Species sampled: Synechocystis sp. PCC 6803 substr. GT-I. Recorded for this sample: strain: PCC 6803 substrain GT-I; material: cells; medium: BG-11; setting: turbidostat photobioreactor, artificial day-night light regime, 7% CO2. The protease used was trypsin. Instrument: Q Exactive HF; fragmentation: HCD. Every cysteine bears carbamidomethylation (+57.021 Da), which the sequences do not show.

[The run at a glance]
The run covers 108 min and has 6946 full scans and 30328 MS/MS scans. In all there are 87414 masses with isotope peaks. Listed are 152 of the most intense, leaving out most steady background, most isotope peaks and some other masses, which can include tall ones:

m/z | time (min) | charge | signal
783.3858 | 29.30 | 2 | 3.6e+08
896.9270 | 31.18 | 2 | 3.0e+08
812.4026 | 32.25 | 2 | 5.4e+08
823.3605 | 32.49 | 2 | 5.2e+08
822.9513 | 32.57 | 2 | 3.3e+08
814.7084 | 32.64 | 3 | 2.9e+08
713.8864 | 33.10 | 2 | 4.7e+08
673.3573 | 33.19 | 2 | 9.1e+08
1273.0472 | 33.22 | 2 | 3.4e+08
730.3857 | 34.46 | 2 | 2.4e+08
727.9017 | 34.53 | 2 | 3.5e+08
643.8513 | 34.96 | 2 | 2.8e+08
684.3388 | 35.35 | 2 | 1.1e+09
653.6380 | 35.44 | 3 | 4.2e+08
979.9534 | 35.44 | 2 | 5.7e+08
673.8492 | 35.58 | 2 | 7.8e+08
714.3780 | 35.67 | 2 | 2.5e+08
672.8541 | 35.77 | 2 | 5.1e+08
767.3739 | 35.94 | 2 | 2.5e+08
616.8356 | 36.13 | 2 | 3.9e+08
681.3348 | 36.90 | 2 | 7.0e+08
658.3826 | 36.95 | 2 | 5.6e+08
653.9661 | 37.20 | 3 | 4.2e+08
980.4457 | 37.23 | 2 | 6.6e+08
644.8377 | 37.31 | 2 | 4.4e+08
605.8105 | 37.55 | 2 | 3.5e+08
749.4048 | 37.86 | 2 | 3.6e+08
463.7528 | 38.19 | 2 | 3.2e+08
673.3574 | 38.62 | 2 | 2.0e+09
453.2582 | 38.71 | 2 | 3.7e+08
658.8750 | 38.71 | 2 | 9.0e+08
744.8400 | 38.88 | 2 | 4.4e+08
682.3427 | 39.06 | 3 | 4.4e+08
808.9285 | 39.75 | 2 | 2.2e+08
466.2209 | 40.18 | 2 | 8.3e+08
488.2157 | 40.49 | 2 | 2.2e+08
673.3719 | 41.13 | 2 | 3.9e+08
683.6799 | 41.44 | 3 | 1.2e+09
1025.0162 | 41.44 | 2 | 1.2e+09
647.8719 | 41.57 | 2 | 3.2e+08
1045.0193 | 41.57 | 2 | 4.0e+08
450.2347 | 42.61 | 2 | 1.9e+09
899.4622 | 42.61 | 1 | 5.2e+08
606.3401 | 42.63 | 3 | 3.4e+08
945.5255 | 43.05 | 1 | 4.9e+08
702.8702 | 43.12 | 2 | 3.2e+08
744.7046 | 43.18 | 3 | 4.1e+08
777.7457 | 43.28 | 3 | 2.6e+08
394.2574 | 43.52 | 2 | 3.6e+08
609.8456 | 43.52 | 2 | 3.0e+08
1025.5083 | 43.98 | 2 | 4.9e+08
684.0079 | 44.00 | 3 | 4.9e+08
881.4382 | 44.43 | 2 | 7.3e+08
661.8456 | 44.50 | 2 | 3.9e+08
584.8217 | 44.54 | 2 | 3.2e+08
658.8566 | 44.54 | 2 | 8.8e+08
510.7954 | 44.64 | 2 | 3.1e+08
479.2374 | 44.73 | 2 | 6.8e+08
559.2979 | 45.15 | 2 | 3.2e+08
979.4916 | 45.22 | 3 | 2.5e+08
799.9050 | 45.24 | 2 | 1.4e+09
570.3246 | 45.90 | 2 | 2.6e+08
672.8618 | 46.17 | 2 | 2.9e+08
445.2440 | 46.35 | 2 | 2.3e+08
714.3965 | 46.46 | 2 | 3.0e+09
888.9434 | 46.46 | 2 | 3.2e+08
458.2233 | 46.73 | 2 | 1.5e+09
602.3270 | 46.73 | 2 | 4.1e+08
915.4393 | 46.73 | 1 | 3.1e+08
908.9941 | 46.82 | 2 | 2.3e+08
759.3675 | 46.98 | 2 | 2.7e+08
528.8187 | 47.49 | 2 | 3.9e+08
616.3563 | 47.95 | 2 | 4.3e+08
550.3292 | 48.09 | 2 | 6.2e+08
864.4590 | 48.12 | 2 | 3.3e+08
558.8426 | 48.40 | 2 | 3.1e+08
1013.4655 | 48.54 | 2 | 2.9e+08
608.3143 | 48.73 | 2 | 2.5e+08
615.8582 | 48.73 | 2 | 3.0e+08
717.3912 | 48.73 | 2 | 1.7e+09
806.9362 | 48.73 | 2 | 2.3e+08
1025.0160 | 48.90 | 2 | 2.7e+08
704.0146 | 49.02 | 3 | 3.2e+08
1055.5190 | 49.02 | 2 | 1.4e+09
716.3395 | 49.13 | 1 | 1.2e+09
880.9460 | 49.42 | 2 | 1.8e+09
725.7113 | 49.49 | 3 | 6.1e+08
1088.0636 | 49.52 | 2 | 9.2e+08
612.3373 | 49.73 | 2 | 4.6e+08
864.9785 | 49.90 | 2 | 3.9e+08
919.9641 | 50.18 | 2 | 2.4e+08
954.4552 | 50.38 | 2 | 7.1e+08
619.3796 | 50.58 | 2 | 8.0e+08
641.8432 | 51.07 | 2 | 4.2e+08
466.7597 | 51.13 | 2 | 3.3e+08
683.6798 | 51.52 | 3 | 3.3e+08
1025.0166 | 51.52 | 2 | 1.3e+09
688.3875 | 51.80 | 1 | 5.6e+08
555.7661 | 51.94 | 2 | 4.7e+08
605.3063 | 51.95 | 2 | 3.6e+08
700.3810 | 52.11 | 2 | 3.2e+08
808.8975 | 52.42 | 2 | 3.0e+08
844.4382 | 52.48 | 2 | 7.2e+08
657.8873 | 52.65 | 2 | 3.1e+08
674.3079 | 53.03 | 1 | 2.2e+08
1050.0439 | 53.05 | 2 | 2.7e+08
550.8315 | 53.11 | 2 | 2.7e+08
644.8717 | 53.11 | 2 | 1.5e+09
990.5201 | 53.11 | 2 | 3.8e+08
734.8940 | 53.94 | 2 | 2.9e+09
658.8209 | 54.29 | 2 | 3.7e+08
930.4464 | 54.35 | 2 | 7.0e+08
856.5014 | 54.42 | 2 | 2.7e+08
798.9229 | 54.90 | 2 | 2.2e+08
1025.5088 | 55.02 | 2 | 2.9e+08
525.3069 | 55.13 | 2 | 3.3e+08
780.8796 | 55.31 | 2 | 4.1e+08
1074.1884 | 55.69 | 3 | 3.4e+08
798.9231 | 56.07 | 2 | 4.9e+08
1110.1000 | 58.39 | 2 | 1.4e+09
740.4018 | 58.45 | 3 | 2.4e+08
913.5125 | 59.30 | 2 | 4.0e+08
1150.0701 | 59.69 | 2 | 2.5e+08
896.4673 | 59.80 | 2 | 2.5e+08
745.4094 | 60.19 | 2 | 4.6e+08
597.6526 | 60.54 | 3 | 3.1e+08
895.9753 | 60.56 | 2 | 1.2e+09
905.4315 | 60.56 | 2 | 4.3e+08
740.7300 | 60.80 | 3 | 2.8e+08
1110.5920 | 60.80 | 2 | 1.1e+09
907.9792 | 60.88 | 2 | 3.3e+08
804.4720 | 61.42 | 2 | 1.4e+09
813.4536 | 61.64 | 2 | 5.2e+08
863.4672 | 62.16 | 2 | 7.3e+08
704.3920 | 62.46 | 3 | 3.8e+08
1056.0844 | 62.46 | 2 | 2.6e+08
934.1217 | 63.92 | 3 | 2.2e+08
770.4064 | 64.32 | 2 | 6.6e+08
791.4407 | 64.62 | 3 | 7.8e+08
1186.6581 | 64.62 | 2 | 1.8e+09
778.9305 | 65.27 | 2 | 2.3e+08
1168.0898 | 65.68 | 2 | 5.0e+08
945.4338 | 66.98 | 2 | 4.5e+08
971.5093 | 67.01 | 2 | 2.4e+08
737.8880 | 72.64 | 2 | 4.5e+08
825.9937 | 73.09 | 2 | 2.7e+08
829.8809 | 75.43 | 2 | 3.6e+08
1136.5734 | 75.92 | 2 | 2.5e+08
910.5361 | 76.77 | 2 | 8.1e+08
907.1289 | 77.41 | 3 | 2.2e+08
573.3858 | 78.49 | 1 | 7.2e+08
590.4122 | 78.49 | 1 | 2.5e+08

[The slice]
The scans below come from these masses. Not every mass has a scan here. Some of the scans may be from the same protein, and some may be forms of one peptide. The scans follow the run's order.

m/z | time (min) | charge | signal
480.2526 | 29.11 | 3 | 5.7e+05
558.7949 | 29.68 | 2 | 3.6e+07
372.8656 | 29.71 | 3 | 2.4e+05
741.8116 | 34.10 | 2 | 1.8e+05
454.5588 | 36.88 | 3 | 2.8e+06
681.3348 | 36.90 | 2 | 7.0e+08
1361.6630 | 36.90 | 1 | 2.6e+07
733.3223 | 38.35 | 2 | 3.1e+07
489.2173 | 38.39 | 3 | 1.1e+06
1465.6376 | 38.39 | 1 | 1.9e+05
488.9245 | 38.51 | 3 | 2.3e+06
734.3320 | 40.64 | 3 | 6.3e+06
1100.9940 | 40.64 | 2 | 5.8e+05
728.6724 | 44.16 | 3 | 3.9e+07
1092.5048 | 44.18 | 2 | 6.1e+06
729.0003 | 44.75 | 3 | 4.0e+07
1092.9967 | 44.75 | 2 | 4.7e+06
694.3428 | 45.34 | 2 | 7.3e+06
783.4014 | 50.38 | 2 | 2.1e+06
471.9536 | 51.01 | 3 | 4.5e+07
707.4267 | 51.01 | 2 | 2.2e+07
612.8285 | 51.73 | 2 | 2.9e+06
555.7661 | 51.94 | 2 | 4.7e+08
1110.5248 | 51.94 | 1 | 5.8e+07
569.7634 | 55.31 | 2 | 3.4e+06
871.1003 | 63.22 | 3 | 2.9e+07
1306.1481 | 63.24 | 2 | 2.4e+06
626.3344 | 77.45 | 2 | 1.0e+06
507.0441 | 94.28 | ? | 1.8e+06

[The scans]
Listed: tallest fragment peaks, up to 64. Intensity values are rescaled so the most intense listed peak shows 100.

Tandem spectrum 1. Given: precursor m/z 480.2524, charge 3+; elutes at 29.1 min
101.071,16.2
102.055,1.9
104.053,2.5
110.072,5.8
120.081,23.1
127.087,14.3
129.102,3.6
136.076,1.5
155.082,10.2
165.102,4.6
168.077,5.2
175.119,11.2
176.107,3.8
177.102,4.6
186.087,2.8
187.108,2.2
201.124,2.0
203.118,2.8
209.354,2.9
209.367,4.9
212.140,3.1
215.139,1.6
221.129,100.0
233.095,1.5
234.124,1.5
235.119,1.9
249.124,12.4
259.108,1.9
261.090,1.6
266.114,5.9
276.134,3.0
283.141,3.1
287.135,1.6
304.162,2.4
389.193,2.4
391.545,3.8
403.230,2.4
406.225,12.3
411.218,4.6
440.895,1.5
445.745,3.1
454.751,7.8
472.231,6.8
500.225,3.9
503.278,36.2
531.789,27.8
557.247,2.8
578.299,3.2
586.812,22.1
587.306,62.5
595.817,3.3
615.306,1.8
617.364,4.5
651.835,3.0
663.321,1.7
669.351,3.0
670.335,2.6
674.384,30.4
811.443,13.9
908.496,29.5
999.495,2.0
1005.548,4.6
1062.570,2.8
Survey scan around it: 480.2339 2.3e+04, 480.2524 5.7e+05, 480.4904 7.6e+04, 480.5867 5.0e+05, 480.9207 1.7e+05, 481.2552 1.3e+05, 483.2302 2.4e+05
Putative peptide: TFQGPPHGITVER
Match probability: 0.99
Other contenders: none
Source protein: Ribulose bisphosphate carboxylase large chain (cbbL, P54205)
Marked peaks: 175.119 y1, 304.162 y2, 403.230 y3, 617.364 y5, 674.384 y6, 811.443 y7, 406.225 y7^2+, 908.496 y8, 454.751 y8^2+, 1005.548 y9, 503.278 y9^2+, 1062.570 y10, 531.789 y10^2+, 595.817 y11^2+, 669.351 y12^2+, 249.124 b2, 287.135 y2-NH3, 445.745 y8-H2O^2+, 586.812 y11-H2O^2+, 587.306 y11-NH3^2+, 221.129 a2, 127.087 internal-GP-CO, 155.082 internal-GP, 186.087 internal-QG, 201.124 internal-TV, 215.139 internal-IT, 235.119 internal-PH, 276.134 internal-FQ, 283.141 internal-QGP, 389.193 internal-GPPH, 101.071 imm(Q), 102.055 imm(E), 110.072 imm(H), 120.081 imm(F)

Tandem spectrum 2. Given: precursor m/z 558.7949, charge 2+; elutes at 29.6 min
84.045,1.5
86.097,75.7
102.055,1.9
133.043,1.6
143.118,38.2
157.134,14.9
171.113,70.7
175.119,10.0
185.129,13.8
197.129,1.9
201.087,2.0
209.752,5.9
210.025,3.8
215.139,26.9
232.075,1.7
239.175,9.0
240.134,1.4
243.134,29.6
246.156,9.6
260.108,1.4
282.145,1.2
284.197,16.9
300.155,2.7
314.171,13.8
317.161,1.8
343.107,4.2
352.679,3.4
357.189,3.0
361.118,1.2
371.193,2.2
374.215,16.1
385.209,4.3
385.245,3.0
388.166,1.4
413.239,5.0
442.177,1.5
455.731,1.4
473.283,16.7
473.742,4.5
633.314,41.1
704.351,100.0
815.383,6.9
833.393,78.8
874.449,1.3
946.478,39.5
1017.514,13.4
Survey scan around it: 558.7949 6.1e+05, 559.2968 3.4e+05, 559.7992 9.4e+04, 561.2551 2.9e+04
Putative peptide: VALEACVQAR
Match probability: 0.99
Other contenders: none
Source protein: Ribulose bisphosphate carboxylase large chain (cbbL, P54205)
Marked peaks: 175.119 y1, 246.156 y2, 374.215 y3, 473.283 y4, 633.314 y5, 317.161 y5^2+, 704.351 y6, 352.679 y6^2+, 833.393 y7, 946.478 y8, 473.742 y8^2+, 1017.514 y9, 171.113 b2, 284.197 b3, 413.239 b4, 357.189 y3-NH3, 815.383 y7-H2O, 143.118 a2, 385.245 a4, 157.134 internal-AL-CO, 185.129 internal-AL, 201.087 internal-EA, 215.139 internal-LE-CO, 232.075 internal-AC, 243.134 internal-LE, 260.108 internal-CV, 314.171 internal-ALE, 343.107 internal-EAC-H2O, 361.118 internal-EAC, 385.209 internal-ALEA, 388.166 internal-CVQ, 84.045 imm(E-H2O), 86.097 imm(L/I), 102.055 imm(E), 133.043 imm(C(cam))

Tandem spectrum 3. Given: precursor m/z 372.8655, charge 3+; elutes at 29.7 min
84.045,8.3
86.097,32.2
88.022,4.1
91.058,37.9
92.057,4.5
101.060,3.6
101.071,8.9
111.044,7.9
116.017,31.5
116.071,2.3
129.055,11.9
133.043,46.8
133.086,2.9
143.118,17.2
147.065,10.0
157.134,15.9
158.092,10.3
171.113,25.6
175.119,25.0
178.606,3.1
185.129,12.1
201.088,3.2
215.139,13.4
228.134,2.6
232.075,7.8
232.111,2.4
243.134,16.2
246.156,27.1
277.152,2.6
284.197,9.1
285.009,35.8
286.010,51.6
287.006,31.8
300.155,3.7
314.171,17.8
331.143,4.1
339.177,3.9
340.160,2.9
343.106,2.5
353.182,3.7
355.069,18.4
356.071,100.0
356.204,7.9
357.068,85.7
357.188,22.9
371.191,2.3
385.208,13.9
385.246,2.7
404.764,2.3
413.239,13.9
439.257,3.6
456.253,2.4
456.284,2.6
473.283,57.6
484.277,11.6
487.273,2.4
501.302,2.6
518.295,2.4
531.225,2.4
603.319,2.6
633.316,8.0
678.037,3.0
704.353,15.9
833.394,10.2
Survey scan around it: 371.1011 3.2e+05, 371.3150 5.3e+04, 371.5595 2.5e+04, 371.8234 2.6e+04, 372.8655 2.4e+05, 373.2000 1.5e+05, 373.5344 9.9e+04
Same neutral mass as scan 2, in a different charge state and at about the same time. Shared peaks include scan 2's b3, b4, y1, y2, y4, y5, y6 and y7.
Putative peptide: VALEACVQAR
Match probability: 0.99
Other contenders: none
Source protein: Ribulose bisphosphate carboxylase large chain (cbbL, P54205)
Marked peaks: 175.119 y1, 246.156 y2, 473.283 y4, 633.316 y5, 704.353 y6, 833.394 y7, 171.113 b2, 284.197 b3, 413.239 b4, 484.277 b5, 158.092 y1-NH3, 356.204 y3-H2O, 357.188 y3-NH3, 456.253 y4-NH3, 143.118 a2, 385.246 a4, 456.284 a5, 314.171 internal-ALE, 331.143 internal-ACV, 385.208 internal-ALEA, 84.045 imm(E-H2O), 86.097 imm(L/I), 101.071 imm(Q), 133.043 imm(C(cam))

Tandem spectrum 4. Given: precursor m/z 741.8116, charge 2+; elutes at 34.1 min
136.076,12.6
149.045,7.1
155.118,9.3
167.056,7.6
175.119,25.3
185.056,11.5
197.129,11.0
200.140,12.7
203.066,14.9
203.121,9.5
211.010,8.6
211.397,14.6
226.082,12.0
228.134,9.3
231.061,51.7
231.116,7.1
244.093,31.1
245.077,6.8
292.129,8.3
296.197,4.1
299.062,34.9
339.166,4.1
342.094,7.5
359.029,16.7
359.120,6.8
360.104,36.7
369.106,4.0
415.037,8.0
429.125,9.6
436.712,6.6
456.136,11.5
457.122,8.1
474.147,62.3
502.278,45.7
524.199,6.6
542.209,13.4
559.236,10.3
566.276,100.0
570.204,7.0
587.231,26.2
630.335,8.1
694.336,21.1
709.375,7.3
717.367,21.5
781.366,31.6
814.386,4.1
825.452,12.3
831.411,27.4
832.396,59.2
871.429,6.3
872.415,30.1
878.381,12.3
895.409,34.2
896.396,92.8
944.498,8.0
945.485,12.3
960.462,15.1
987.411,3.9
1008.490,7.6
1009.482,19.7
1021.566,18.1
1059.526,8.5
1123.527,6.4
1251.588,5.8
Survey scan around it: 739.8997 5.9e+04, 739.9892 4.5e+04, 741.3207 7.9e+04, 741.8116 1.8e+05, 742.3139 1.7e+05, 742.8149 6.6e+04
Putative peptide: DDENIN(deam)SQPFM(ox)R
Match probability: 0.98
Other contenders: none
Source protein: Ribulose bisphosphate carboxylase large chain (cbbL, P54205)
Marked peaks: 175.119 y1, 566.276 y4, 694.336 y5, 781.366 y6, 896.396 y7, 1009.482 y8, 1123.527 y9, 231.061 b2, 360.104 b3, 474.147 b4, 587.231 b5, 502.278 y4-CH4SO, 630.335 y5-CH4SO, 717.367 y6-CH4SO, 832.396 y7-CH4SO, 878.381 y7-H2O, 945.485 y8-CH4SO, 1059.526 y9-CH4SO, 342.094 b3-H2O, 456.136 b4-H2O, 457.122 b4-NH3, 570.204 b5-NH3, 203.066 a2, 559.236 a5, 200.140 internal-NI-CO, 226.082 internal-EN-H2O, 228.134 internal-NI, 244.093 internal-EN, 245.077 internal-DE, 359.120 internal-DEN

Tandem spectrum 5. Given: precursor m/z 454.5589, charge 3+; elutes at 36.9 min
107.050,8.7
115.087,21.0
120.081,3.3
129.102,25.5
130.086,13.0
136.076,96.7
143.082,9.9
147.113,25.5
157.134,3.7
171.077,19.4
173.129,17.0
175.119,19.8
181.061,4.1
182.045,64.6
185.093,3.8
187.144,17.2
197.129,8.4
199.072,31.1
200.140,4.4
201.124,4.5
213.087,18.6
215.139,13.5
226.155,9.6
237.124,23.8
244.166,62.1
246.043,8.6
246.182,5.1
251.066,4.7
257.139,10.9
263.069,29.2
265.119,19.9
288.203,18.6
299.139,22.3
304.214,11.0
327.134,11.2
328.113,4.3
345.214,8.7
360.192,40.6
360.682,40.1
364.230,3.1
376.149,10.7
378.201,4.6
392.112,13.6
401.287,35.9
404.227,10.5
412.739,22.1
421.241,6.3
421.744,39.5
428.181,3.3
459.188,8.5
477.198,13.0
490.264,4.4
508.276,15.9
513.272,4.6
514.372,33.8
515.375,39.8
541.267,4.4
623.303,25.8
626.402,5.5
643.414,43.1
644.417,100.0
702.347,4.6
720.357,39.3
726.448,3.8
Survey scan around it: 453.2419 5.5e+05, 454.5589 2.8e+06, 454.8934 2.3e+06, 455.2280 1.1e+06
Putative peptide: LTYYTPDYTPK
Match probability: 0.99
Other contenders: none
Source protein: Ribulose bisphosphate carboxylase large chain (cbbL, P54205)
Marked peaks: 147.113 y1, 244.166 y2, 345.214 y3, 508.276 y4, 623.303 y5, 720.357 y6, 360.682 y6^2+, 215.139 b2, 378.201 b3, 541.267 b4, 129.102 y1-H2O, 130.086 y1-NH3, 226.155 y2-H2O, 490.264 y4-H2O, 702.347 y6-H2O, 197.129 b2-H2O, 360.192 b3-H2O, 187.144 a2, 513.272 a4, 376.149 internal-PDY, 428.181 internal-TYY, 477.198 internal-YTPD, 136.076 imm(Y)
Probably mixed in: DM(ox)EIILR (2+, m/z 453.24): 175.119 y1, 263.069 b2, 288.203 y2, 392.112 b3, 401.287 y3, 514.372 y4, 643.414 y5

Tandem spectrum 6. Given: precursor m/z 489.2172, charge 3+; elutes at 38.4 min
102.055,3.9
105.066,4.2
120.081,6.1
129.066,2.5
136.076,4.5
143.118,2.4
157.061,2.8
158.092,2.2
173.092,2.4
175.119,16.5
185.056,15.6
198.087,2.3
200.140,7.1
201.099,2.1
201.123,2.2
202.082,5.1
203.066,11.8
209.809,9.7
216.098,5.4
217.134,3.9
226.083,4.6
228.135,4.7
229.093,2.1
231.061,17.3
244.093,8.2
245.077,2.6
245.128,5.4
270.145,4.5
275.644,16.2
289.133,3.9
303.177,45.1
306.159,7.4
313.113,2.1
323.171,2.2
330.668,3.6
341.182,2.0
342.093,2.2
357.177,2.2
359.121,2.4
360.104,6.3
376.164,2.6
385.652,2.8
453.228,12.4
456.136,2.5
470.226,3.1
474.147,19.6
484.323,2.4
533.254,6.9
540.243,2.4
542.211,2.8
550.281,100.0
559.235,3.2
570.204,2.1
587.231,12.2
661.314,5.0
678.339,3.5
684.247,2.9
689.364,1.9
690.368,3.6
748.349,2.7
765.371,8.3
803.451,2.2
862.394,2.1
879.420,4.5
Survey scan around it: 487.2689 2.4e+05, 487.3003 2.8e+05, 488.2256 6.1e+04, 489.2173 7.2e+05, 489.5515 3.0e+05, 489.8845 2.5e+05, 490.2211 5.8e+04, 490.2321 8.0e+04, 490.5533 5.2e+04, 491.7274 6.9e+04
Against scan 4, the neutral mass is about 16.98 Da lighter. Shared peaks include scan 4's b2, b3, b4, b5 and y1. Shifted by that mass: scan 4's y7 to 879.420.
Putative peptide: DDENINSQPFMR
Match probability: 0.99
Other contenders: none
Source protein: Ribulose bisphosphate carboxylase large chain (cbbL, P54205)
Marked peaks: 175.119 y1, 306.159 y2, 453.228 y3, 550.281 y4, 275.644 y4^2+, 678.339 y5, 765.371 y6, 879.420 y7, 231.061 b2, 360.104 b3, 474.147 b4, 587.231 b5, 158.092 y1-NH3, 289.133 y2-NH3, 533.254 y4-NH3, 661.314 y5-NH3, 748.349 y6-NH3, 862.394 y7-NH3, 342.093 b3-H2O, 456.136 b4-H2O, 570.204 b5-NH3, 684.247 b6-NH3, 203.066 a2, 559.235 a5, 198.087 internal-SQ-H2O, 200.140 internal-NI-CO, 202.082 internal-NS, 216.098 internal-SQ, 217.134 internal-PF-CO, 226.083 internal-EN-H2O, 228.135 internal-NI, 244.093 internal-EN, 245.077 internal-DE, 245.128 internal-PF, 357.177 internal-ENI, 359.121 internal-DEN, 102.055 imm(E), 120.081 imm(F)

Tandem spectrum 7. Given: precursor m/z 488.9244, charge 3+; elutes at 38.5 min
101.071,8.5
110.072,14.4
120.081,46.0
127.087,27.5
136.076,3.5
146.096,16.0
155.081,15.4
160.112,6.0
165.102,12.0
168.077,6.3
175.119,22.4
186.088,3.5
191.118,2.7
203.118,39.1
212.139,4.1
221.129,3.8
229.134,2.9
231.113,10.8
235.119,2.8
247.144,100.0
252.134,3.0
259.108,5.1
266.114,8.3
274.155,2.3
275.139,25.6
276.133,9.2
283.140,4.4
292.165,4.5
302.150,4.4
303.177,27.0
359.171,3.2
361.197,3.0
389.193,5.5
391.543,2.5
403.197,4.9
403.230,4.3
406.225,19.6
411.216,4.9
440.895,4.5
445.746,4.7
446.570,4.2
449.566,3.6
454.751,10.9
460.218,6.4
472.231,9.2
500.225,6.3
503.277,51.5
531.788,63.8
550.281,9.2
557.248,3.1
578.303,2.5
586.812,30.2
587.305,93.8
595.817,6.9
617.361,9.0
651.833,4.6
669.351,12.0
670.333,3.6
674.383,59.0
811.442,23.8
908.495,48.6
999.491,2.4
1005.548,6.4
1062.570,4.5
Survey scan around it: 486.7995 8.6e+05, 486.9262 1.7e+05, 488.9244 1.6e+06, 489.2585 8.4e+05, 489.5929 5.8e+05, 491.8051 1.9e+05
Relative to scan 1, the neutral mass is about 26.02 Da heavier. Shared peaks include that scan's y8, y8^2+, y9, y9^2+, y10, y10^2+, y11^2+ and y12^2+. Moved by the same mass: scan 1's b2 to 275.139.
Putative peptide: (+26)-TFQGPPHGITVER
Match probability: 0.80
Other contenders: something else 0.20
Source protein: Ribulose bisphosphate carboxylase large chain (cbbL, P54205), if the peptide is right
Marked peaks: 175.119 y1, 403.230 y3, 617.361 y5, 674.383 y6, 811.442 y7, 406.225 y7^2+, 908.495 y8, 454.751 y8^2+, 1005.548 y9, 503.277 y9^2+, 1062.570 y10, 531.788 y10^2+, 595.817 y11^2+, 669.351 y12^2+, 446.570 y12^3+, 275.139 b2, 403.197 b3, 460.218 b4, 445.746 y8-H2O^2+, 586.812 y11-H2O^2+, 587.305 y11-NH3^2+, 247.144 a2, 127.087 internal-GP-CO, 155.081 internal-GP, 186.088 internal-QG, 235.119 internal-PH, 252.134 internal-GPP, 276.133 internal-FQ, 283.140 internal-QGP, 389.193 internal-GPPH, 101.071 imm(Q), 110.072 imm(H), 120.081 imm(F)

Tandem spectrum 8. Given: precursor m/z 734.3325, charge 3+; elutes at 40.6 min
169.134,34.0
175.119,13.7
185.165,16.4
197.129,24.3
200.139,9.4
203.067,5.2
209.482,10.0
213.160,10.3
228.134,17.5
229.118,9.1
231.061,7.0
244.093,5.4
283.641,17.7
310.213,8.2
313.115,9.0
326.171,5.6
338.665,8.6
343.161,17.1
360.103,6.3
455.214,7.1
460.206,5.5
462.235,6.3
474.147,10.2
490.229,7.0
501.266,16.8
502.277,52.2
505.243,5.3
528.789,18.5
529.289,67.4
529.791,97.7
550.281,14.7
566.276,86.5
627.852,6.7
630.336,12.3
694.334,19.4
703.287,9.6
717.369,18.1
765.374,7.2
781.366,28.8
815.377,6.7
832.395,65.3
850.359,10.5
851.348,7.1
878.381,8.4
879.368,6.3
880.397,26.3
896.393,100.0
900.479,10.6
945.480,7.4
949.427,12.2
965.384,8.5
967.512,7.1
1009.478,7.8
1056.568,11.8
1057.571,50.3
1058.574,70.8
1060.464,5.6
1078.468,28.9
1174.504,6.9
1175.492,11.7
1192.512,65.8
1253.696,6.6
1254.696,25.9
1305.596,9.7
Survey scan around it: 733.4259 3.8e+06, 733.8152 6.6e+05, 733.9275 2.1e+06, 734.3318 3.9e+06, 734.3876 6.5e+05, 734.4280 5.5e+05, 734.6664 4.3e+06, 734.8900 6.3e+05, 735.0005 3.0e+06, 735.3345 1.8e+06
Compared with scan 4, this peptide measures about 718.37 Da heavier. Recurring here: scan 4's y1, y4, y5, y6, y7 and y8. Moved by the same mass: scan 4's b2 to 949.427 (b9 here), b3 to 1078.468 (b10 here), b4 to 1192.512 (b11 here), b5 to 1305.596 (b12 here).
Putative peptide: GGLDFTKDDENIN(deam)SQPFM(ox)R
Match probability: 0.99
Other contenders: none
Source protein: Ribulose bisphosphate carboxylase large chain (cbbL, P54205)
Marked peaks: 175.119 y1, 566.276 y4, 283.641 y4^2+, 694.334 y5, 781.366 y6, 896.393 y7, 1009.478 y8, 505.243 y8^2+, 228.134 b3, 343.161 b4, 490.229 b5, 949.427 b9, 1078.468 b10, 1192.512 b11, 1305.596 b12, 502.277 y4-CH4SO, 630.336 y5-CH4SO, 717.369 y6-CH4SO, 832.395 y7-CH4SO, 878.381 y7-H2O, 879.368 y7-NH3, 945.480 y8-CH4SO, 1060.464 b10-H2O, 1174.504 b11-H2O, 1175.492 b11-NH3, 200.139 a3, 462.235 a5, 360.103 internal-DDE, 460.206 internal-TKDD, 474.147 internal-DDEN

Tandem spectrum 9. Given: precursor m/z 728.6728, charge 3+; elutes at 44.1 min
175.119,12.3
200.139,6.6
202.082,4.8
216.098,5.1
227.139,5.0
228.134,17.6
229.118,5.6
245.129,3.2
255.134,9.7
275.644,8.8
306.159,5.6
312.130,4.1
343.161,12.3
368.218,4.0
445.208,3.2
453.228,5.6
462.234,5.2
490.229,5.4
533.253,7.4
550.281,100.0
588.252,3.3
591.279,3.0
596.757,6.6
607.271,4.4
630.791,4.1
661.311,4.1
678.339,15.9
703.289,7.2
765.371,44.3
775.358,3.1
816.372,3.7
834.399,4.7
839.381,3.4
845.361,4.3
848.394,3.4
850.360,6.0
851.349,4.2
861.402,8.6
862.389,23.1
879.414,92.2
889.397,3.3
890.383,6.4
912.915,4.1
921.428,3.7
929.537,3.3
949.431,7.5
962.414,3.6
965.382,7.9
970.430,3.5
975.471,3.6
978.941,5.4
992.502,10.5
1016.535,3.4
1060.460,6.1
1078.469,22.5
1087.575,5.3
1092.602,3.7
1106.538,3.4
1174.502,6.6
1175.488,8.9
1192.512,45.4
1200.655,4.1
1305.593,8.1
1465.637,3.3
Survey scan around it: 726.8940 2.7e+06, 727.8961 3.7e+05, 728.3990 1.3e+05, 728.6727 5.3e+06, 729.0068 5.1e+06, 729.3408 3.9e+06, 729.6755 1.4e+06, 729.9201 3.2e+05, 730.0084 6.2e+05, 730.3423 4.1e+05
Against scan 6, the neutral mass is about 718.37 Da heavier. The peaks in common include scan 6's y1, y2, y3, y4, y4^2+, y5, y6 and y7. Shifted by that mass: scan 6's b2 to 949.431 (b9 here), b3 to 1078.469 (b10 here), b4 to 1192.512 (b11 here), b5 to 1305.593 (b12 here).
Putative peptide: GGLDFTKDDENINSQPFMR
Match probability: 0.99
Other contenders: none
Source protein: Ribulose bisphosphate carboxylase large chain (cbbL, P54205)
Marked peaks: 175.119 y1, 306.159 y2, 453.228 y3, 550.281 y4, 275.644 y4^2+, 678.339 y5, 765.371 y6, 879.414 y7, 992.502 y8, 1106.538 y9, 1465.637 y12, 921.428 y15^2+, 978.941 y16^2+, 228.134 b3, 343.161 b4, 490.229 b5, 591.279 b6, 834.399 b8, 949.431 b9, 1078.469 b10, 1192.512 b11, 596.757 b11^2+, 1305.593 b12, 533.253 y4-NH3, 661.311 y5-NH3, 861.402 y7-H2O, 862.389 y7-NH3, 975.471 y8-NH3, 839.381 y14-NH3^2+, 912.915 y15-NH3^2+, 970.430 y16-NH3^2+, 1060.460 b10-H2O, 1174.502 b11-H2O, 1175.488 b11-NH3, 588.252 b11-NH3^2+, 200.139 a3, 462.234 a5, 202.082 internal-NS, 216.098 internal-SQ, 229.118 internal-LD, 245.129 internal-PF

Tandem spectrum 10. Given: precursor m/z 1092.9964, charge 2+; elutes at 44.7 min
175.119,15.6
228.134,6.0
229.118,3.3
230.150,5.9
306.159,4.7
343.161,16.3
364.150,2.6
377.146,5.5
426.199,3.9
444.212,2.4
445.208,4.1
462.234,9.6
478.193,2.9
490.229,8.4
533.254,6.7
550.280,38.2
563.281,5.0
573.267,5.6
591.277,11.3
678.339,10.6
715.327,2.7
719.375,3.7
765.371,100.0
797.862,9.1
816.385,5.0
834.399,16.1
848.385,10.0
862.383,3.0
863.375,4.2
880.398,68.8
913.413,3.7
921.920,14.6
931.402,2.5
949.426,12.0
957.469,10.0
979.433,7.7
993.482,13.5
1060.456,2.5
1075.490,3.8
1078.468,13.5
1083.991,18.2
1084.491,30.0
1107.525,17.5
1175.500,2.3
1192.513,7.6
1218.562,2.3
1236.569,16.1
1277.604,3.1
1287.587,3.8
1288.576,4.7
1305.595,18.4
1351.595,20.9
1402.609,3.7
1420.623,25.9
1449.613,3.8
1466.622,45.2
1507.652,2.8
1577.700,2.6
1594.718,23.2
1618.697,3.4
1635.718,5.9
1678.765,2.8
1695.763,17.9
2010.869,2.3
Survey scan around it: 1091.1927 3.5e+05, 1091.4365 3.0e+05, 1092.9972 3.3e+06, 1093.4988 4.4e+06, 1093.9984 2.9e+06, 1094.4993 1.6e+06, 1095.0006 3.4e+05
Compared with scan 9, the neutral mass is about 0.98 Da heavier. Recurring here: that scan's b10, b11, b12, y1, y2, y4, y5 and y6. Moved by the same mass, divided by the ion's charge: scan 9's y7 to 880.398, y8 to 993.482, y9 to 1107.525, y12 to 1466.622, y15^2+ to 921.920.
Putative peptide: GGLDFTKDDENIN(deam)SQPFMR
Match probability: 0.99
Other contenders: none
Source protein: Ribulose bisphosphate carboxylase large chain (cbbL, P54205)
Marked peaks: 175.119 y1, 306.159 y2, 550.280 y4, 678.339 y5, 765.371 y6, 880.398 y7, 993.482 y8, 1107.525 y9, 1236.569 y10, 1351.595 y11, 1466.622 y12, 1594.718 y13, 797.862 y13^2+, 1695.763 y14, 848.385 y14^2+, 921.920 y15^2+, 979.433 y16^2+, 228.134 b3, 343.161 b4, 490.229 b5, 591.277 b6, 719.375 b7, 834.399 b8, 949.426 b9, 1078.468 b10, 1192.513 b11, 1305.595 b12, 1420.623 b13, 1507.652 b14, 1635.718 b15, 2010.869 b18, 533.254 y4-NH3, 862.383 y7-H2O, 863.375 y7-NH3, 1218.562 y10-H2O, 1577.700 y13-NH3, 913.413 y15-NH3^2+, 573.267 b6-H2O, 816.385 b8-H2O, 1060.456 b10-H2O, 1287.587 b12-H2O, 1288.576 b12-NH3, 1402.609 b13-H2O, 1618.697 b15-NH3, 462.234 a5, 563.281 a6, 1277.604 a12, 1083.991 precursor-H2O^2+, 1084.491 precursor-NH3^2+, 229.118 internal-LD, 230.150 internal-TK, 364.150 internal-DFT, 444.212 internal-IN(deam)SQ

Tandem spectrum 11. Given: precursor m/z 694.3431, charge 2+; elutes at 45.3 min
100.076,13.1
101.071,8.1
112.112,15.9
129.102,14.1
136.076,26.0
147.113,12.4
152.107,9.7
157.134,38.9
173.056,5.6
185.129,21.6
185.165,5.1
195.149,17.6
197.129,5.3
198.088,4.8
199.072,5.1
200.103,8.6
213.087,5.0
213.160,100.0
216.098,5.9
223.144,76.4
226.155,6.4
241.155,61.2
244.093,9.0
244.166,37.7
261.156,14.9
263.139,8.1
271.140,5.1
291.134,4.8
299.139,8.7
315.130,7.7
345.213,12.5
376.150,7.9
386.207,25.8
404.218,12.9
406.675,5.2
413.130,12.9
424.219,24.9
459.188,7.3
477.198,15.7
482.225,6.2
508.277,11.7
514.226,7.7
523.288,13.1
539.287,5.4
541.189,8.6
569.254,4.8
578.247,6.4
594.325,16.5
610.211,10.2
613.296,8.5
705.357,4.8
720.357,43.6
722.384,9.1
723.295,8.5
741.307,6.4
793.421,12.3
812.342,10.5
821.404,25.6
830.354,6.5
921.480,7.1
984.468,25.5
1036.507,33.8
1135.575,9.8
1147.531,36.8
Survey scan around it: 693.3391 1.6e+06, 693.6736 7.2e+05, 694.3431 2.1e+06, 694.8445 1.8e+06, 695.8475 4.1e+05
Relative to scan 5, this peptide measures about 26.02 Da heavier. Recurring here: that scan's y1, y2, y3, y4 and y6. Moved by the same mass: scan 5's b2 to 241.155, b3 to 404.218.
Putative peptide: (+26)-LTYYTPDYTPK
Match probability: 0.85
Other contenders: something else 0.15
Source protein: Ribulose bisphosphate carboxylase large chain (cbbL, P54205)
Marked peaks: 147.113 y1, 244.166 y2, 345.213 y3, 508.277 y4, 720.357 y6, 821.404 y7, 984.468 y8, 1147.531 y9, 241.155 b2, 404.218 b3, 129.102 y1-H2O, 226.155 y2-H2O, 223.144 b2-H2O, 386.207 b3-H2O, 112.112 a1, 213.160 a2, 213.087 internal-PD, 376.150 internal-PDY, 477.198 internal-YTPD, 136.076 imm(Y)

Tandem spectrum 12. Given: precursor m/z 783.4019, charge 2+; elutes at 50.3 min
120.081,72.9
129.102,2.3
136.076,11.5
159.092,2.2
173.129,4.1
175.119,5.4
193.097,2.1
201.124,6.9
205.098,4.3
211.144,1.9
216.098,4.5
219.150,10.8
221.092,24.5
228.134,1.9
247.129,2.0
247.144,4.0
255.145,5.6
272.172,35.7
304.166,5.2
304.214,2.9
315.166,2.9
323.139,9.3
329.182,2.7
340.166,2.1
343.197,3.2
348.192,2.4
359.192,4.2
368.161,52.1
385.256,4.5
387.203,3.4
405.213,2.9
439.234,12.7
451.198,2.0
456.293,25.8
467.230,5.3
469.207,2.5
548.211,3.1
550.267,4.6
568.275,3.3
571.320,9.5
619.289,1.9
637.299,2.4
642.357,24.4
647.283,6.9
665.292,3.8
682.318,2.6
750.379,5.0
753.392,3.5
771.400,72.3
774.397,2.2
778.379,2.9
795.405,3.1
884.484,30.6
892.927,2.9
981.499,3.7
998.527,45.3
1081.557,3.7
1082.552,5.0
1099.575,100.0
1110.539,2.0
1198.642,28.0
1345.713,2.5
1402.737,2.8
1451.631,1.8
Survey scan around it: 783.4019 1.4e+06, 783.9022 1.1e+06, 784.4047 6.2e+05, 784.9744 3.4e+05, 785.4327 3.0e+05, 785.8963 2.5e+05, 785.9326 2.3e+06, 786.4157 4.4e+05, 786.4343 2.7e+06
Putative peptide: YGFVTNIEADAIPR
Match probability: 0.99
Other contenders: none
Source protein: Iron-sulfur cluster assembly SufBD family protein slr0074 (slr0074, Q55790)
Marked peaks: 175.119 y1, 272.172 y2, 385.256 y3, 456.293 y4, 571.320 y5, 642.357 y6, 771.400 y7, 884.484 y8, 998.527 y9, 1099.575 y10, 1198.642 y11, 1345.713 y12, 1402.737 y13, 221.092 b2, 368.161 b3, 467.230 b4, 568.275 b5, 682.318 b6, 795.405 b7, 255.145 y2-NH3, 753.392 y7-H2O, 981.499 y9-NH3, 1081.557 y10-H2O, 1082.552 y10-NH3, 550.267 b5-H2O, 665.292 b6-NH3, 778.379 b7-NH3, 193.097 a2, 340.166 a3, 439.234 a4, 774.397 precursor-H2O^2+, 173.129 internal-VT-CO, 201.124 internal-VT, 205.098 internal-GF, 211.144 internal-IP, 216.098 internal-TN, 219.150 internal-FV-CO, 228.134 internal-NI, 247.144 internal-FV, 304.166 internal-GFV, 315.166 internal-VTN, 329.182 internal-TNI, 348.192 internal-FVT, 405.213 internal-GFVT, 120.081 imm(F), 136.076 imm(Y)

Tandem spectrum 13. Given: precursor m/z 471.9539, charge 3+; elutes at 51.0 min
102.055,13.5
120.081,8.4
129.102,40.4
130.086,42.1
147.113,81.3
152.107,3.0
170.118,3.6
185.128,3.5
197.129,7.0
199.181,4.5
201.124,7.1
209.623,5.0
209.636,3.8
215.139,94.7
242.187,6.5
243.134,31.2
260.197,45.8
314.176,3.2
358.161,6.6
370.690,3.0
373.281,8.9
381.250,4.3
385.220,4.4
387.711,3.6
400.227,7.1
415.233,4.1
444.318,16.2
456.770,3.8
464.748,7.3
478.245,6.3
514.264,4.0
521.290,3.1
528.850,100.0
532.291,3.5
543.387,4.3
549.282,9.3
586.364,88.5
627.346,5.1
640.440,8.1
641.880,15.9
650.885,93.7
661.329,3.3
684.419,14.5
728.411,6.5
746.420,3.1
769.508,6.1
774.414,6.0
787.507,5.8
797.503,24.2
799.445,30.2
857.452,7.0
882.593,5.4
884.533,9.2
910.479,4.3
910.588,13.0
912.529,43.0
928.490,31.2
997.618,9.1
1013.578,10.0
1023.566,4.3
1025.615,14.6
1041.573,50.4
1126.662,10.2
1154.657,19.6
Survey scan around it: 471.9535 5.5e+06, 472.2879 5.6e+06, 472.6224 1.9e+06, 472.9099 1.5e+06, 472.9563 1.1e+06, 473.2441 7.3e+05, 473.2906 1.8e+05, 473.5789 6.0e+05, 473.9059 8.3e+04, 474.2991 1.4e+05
Putative peptide: LEDIRFPVALIK
Match probability: 0.99
Other contenders: none
Source protein: Ribulose bisphosphate carboxylase large chain (cbbL, P54205)
Marked peaks: 147.113 y1, 260.197 y2, 373.281 y3, 444.318 y4, 543.387 y5, 640.440 y6, 787.507 y7, 528.850 y9^2+, 586.364 y10^2+, 650.885 y11^2+, 243.134 b2, 358.161 b3, 627.346 b5, 314.176 b5^2+, 774.414 b6, 387.711 b6^2+, 1041.573 b9, 521.290 b9^2+, 1154.657 b10, 129.102 y1-H2O, 130.086 y1-NH3, 242.187 y2-H2O, 641.880 y11-H2O^2+, 1023.566 b9-H2O, 215.139 a2, 746.420 a6, 1013.578 a9, 1126.662 a10, 185.128 internal-AL, 197.129 internal-PV, 381.250 internal-PVAL, 385.220 internal-DIR, 415.233 internal-FPVA, 514.264 internal-EDIR, 532.291 internal-DIRF, 102.055 imm(E), 120.081 imm(F)

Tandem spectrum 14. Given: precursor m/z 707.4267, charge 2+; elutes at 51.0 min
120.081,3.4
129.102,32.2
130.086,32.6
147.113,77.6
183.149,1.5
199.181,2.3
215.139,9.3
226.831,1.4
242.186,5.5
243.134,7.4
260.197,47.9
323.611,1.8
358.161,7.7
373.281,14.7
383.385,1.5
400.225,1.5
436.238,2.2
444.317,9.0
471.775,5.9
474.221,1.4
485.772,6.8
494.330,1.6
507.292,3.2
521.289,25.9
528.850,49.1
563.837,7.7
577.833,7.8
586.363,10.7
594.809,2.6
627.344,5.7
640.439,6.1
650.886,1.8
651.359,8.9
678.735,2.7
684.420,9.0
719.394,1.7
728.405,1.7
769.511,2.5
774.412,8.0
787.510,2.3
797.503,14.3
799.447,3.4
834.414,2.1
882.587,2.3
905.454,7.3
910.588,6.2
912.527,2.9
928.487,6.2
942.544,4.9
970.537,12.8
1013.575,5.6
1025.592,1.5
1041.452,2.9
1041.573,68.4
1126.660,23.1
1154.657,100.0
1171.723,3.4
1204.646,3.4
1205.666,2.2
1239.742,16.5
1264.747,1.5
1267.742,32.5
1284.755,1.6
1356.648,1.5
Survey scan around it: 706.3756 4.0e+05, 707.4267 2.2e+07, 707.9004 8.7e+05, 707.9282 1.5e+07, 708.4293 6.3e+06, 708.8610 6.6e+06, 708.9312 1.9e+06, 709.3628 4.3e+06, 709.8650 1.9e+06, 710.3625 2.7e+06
Same neutral mass as scan 13, at another charge and at about the same time. Recurring here: that scan's y2, y3, y4, y6, y7, y9^2+, y10^2+ and y11^2+.
Putative peptide: LEDIRFPVALIK
Match probability: 0.99
Other contenders: none
Source protein: Ribulose bisphosphate carboxylase large chain (cbbL, P54205)
Marked peaks: 147.113 y1, 260.197 y2, 373.281 y3, 444.317 y4, 640.439 y6, 787.510 y7, 528.850 y9^2+, 1171.723 y10, 586.363 y10^2+, 650.886 y11^2+, 243.134 b2, 358.161 b3, 627.344 b5, 774.412 b6, 436.238 b7^2+, 970.537 b8, 485.772 b8^2+, 1041.573 b9, 521.289 b9^2+, 1154.657 b10, 577.833 b10^2+, 1267.742 b11, 129.102 y1-H2O, 130.086 y1-NH3, 242.186 y2-H2O, 215.139 a2, 942.544 a8, 1013.575 a9, 1126.660 a10, 1239.742 a11, 494.330 internal-PVALI, 120.081 imm(F)

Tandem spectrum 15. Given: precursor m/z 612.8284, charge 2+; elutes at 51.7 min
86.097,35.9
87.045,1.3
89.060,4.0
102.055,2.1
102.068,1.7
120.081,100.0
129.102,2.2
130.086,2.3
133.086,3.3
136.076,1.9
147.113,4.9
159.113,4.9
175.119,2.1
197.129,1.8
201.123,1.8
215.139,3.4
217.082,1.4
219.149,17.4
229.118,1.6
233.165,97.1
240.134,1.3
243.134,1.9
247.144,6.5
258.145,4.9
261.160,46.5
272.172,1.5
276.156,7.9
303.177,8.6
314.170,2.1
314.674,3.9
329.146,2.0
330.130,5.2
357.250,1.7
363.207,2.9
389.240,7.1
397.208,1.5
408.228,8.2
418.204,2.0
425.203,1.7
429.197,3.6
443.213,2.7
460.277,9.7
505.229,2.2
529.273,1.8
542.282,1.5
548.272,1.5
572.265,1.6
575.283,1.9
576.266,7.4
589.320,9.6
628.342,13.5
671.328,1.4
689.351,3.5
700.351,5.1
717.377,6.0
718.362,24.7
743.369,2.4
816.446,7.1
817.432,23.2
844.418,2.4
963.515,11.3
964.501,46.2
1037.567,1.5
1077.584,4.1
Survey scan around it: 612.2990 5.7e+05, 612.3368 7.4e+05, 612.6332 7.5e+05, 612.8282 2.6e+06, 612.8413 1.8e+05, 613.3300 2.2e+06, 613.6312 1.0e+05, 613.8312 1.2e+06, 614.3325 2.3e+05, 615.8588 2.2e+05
Putative peptide: FLFVQ(deam)EAIEK
Match probability: 0.99
Other contenders: none
Source protein: Ribulose bisphosphate carboxylase large chain (cbbL, P54205)
Marked peaks: 147.113 y1, 276.156 y2, 389.240 y3, 460.277 y4, 589.320 y5, 718.362 y6, 817.432 y7, 964.501 y8, 1077.584 y9, 261.160 b2, 408.228 b3, 129.102 y1-H2O, 130.086 y1-NH3, 258.145 y2-H2O, 700.351 y6-H2O, 233.165 a2, 201.123 internal-VQ(deam)-CO, 215.139 internal-IE-CO, 219.149 internal-FV-CO, 229.118 internal-VQ(deam), 243.134 internal-IE, 247.144 internal-FV, 314.170 internal-EAI, 330.130 internal-Q(deam)EA, 429.197 internal-VQ(deam)EA, 443.213 internal-Q(deam)EAI, 505.229 internal-FVQ(deam)E, 86.097 imm(L/I), 102.055 imm(E), 120.081 imm(F)

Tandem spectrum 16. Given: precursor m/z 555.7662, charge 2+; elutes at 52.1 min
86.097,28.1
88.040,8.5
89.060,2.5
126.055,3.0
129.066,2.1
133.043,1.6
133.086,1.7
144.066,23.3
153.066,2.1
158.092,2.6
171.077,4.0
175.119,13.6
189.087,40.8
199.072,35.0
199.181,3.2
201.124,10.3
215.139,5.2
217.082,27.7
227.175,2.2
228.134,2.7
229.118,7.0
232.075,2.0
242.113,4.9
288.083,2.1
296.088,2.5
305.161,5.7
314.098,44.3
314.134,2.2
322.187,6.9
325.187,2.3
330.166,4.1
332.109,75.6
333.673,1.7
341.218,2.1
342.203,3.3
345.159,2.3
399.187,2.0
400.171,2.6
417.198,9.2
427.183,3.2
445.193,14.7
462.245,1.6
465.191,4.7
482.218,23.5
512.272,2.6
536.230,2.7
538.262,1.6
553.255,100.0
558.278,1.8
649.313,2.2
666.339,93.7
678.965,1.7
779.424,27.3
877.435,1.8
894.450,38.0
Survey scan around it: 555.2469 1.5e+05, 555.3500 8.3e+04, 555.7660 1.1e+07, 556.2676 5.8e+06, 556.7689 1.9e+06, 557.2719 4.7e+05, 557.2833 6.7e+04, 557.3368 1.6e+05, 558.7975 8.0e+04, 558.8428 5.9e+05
Putative peptide: DTDLLACFR
Match probability: 0.99
Other contenders: none
Source protein: Ribulose bisphosphate carboxylase large chain (cbbL, P54205)
Marked peaks: 175.119 y1, 322.187 y2, 482.218 y3, 553.255 y4, 666.339 y5, 333.673 y5^2+, 779.424 y6, 894.450 y7, 217.082 b2, 332.109 b3, 445.193 b4, 558.278 b5, 158.092 y1-NH3, 305.161 y2-NH3, 465.191 y3-NH3, 536.230 y4-NH3, 649.313 y5-NH3, 199.072 b2-H2O, 314.098 b3-H2O, 427.183 b4-H2O, 88.040 a1, 189.087 a2, 417.198 a4, 199.181 internal-LL-CO, 201.124 internal-DL-CO, 227.175 internal-LL, 229.118 internal-DL, 232.075 internal-AC, 330.166 internal-TDL, 342.203 internal-DLL, 345.159 internal-LAC, 86.097 imm(L/I), 133.043 imm(C(cam))

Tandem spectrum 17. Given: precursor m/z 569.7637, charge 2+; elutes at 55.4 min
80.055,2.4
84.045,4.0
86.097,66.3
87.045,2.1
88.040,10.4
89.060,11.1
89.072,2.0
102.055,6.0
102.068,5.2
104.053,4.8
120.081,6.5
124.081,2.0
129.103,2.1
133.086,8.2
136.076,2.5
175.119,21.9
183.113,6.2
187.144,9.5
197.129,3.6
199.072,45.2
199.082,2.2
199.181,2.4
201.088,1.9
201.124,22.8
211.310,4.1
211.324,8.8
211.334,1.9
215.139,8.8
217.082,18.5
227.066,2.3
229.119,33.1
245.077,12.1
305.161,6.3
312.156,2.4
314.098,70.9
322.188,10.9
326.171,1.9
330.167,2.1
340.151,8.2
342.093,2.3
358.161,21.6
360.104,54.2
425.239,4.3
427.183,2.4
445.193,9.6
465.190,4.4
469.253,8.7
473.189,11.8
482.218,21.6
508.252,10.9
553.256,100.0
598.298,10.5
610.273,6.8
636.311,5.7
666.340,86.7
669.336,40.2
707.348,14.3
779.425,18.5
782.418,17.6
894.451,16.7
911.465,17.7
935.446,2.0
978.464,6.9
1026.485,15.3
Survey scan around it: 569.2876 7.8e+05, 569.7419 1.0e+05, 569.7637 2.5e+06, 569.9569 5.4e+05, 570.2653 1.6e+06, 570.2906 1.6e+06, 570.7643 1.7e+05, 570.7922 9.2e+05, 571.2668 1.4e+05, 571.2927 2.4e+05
Against scan 16, the neutral mass is about 27.99 Da heavier. The peaks in common include scan 16's y1, y2, y3, y4, y5, y6 and y7. Moved by the same mass: scan 16's b2 to 245.077, b3 to 360.104, b4 to 473.189.
Putative peptide: (fo)-DTDLLACFR
Match probability: 0.60
Other contenders: DT(fo)DLLACFR 0.30
Source protein: Ribulose bisphosphate carboxylase large chain (cbbL, P54205)
Marked peaks for the first candidate: 175.119 y1, 322.188 y2, 482.218 y3, 553.256 y4, 666.340 y5, 779.425 y6, 894.451 y7, 245.077 b2, 360.104 b3, 473.189 b4, 305.161 y2-NH3, 465.190 y3-NH3, 978.464 y8-NH3, 227.066 b2-H2O, 342.093 b3-H2O, 217.082 a2, 445.193 a4, 201.124 internal-DL-CO, 229.119 internal-DL, 312.156 internal-TDL-H2O, 330.167 internal-TDL, 86.097 imm(L/I), 88.040 imm(D), 120.081 imm(F)

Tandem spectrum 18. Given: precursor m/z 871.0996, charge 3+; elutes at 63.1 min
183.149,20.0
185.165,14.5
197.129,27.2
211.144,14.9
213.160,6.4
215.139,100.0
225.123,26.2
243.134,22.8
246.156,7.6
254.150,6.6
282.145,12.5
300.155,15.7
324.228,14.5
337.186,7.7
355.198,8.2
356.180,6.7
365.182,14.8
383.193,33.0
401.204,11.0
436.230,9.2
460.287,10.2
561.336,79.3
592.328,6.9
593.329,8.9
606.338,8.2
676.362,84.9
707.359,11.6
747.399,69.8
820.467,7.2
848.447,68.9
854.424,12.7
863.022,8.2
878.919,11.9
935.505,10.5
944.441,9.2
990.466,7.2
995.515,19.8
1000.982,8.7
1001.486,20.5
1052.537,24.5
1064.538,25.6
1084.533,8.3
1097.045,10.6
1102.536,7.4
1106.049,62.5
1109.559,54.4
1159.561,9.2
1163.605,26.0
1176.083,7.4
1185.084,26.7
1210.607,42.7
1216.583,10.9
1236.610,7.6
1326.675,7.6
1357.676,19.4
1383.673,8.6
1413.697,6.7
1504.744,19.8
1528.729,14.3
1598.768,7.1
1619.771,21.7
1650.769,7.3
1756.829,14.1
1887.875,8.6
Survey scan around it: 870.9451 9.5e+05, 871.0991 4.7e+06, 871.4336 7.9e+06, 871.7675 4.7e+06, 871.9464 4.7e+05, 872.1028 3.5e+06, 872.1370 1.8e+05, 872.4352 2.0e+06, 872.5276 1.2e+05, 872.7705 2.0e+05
Putative peptide: EIGTPIIMHDFFTGGFTAN(deam)TTLAR
Match probability: 0.99
Other contenders: none
Source protein: Ribulose bisphosphate carboxylase large chain (cbbL, P54205)
Marked peaks: 246.156 y2, 460.287 y4, 561.336 y5, 676.362 y6, 747.399 y7, 848.447 y8, 995.515 y9, 1052.537 y10, 1109.559 y11, 1210.607 y12, 1357.676 y13, 1504.744 y14, 1619.771 y15, 1756.829 y16, 878.919 y16^2+, 1887.875 y17, 944.441 y17^2+, 1000.982 y18^2+, 1106.049 y20^2+, 1185.084 y22^2+, 243.134 b2, 300.155 b3, 401.204 b4, 1097.045 y20-H2O^2+, 1176.083 y22-H2O^2+, 225.123 b2-H2O, 282.145 b3-H2O, 383.193 b4-H2O, 593.329 b6-H2O, 1236.610 b11-H2O, 1383.673 b12-H2O, 1598.768 b15-H2O, 215.139 a2, 183.149 internal-PI-CO, 211.144 internal-PI, 324.228 internal-PII, 592.328 internal-PIIMH, 707.359 internal-PIIMHD, 1001.486 y18^2+ isotope

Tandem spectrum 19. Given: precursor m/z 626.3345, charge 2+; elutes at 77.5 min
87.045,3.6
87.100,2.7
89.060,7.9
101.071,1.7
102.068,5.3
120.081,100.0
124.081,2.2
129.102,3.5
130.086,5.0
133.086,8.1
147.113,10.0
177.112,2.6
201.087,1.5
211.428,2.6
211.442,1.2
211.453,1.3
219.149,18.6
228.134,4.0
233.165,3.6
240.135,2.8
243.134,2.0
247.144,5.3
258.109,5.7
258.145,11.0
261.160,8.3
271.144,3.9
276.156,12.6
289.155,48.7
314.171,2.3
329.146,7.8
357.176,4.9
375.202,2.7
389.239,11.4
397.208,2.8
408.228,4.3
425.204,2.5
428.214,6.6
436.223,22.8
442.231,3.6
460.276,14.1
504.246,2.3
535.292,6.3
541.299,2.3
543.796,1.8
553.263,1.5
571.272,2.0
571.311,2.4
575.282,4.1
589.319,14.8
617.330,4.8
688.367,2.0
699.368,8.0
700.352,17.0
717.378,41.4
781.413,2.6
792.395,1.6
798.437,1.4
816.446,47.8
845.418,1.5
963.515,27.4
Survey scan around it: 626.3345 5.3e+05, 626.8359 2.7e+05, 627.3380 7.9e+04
Relative to scan 15, this peptide measures about 27.01 Da heavier. Shared peaks include scan 15's y1, y2, y3, y4 and y5.
Putative peptide: (fo)-FLFVQEAIEK
Match probability: 0.85
Other contenders: something else 0.15
Source protein: Ribulose bisphosphate carboxylase large chain (cbbL, P54205)
Marked peaks: 147.113 y1, 276.156 y2, 389.239 y3, 460.276 y4, 589.319 y5, 717.378 y6, 816.446 y7, 963.515 y8, 289.155 b2, 436.223 b3, 535.292 b4, 792.395 b6, 129.102 y1-H2O, 130.086 y1-NH3, 258.145 y2-H2O, 571.311 y5-H2O, 699.368 y6-H2O, 700.352 y6-NH3, 798.437 y7-H2O, 271.144 b2-H2O, 845.418 b7-H2O, 261.160 a2, 408.228 a3, 617.330 precursor-H2O^2+, 201.087 internal-EA, 219.149 internal-FV-CO, 228.134 internal-VQ, 243.134 internal-IE, 247.144 internal-FV, 258.109 internal-QE, 314.171 internal-EAI, 329.146 internal-QEA, 357.176 internal-VQE, 375.202 internal-FVQ, 428.214 internal-VQEA, 442.231 internal-QEAI, 504.246 internal-FVQE, 101.071 imm(Q), 120.081 imm(F)

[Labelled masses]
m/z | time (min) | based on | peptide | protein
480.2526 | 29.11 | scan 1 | TFQGPPHGITVER | cbbL
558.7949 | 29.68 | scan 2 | VALEACVQAR | cbbL
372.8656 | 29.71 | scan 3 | VALEACVQAR | cbbL
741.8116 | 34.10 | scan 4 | DDENIN(deam)SQPFM(ox)R | cbbL
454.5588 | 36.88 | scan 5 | LTYYTPDYTPK | cbbL
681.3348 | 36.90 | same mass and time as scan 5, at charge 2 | LTYYTPDYTPK | cbbL
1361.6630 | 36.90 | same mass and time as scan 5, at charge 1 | LTYYTPDYTPK | cbbL
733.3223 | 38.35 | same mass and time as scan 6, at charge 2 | DDENINSQPFMR | cbbL
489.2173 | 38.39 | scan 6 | DDENINSQPFMR | cbbL
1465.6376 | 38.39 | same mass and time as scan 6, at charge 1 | DDENINSQPFMR | cbbL
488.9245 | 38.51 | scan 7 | (+26)-TFQGPPHGITVER (uncertain) | cbbL, if the peptide is right
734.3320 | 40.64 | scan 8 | GGLDFTKDDENIN(deam)SQPFM(ox)R | cbbL
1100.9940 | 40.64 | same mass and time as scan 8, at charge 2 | GGLDFTKDDENIN(deam)SQPFM(ox)R | cbbL
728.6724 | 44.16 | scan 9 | GGLDFTKDDENINSQPFMR | cbbL
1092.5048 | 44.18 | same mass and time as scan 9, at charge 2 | GGLDFTKDDENINSQPFMR | cbbL
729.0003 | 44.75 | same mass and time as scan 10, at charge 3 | GGLDFTKDDENIN(deam)SQPFMR | cbbL
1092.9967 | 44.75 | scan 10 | GGLDFTKDDENIN(deam)SQPFMR | cbbL
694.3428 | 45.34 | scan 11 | (+26)-LTYYTPDYTPK | cbbL
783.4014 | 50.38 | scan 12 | YGFVTNIEADAIPR | slr0074
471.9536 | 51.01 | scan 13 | LEDIRFPVALIK | cbbL
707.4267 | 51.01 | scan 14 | LEDIRFPVALIK | cbbL
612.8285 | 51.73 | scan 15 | FLFVQ(deam)EAIEK | cbbL
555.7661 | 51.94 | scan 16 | DTDLLACFR | cbbL
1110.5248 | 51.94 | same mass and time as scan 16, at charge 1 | DTDLLACFR | cbbL
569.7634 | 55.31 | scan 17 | (fo)-DTDLLACFR (site uncertain) | cbbL
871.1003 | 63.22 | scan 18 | EIGTPIIMHDFFTGGFTAN(deam)TTLAR | cbbL
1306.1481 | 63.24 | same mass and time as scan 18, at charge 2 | EIGTPIIMHDFFTGGFTAN(deam)TTLAR | cbbL
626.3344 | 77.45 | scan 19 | (fo)-FLFVQEAIEK | cbbL
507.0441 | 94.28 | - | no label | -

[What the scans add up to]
- Scans 1, 2, 3, 4, 5, 6, 8, 9, 10, 11, 13, 14, 15, 16, 17, 18 and 19: 9 peptides of Ribulose bisphosphate carboxylase large chain (cbbL, P54205). These scans cover residues 17-36, 130-154, 190-208, 213-222, 254-277 and 417-426 of its 470 residues. Scan 7 may belong here too.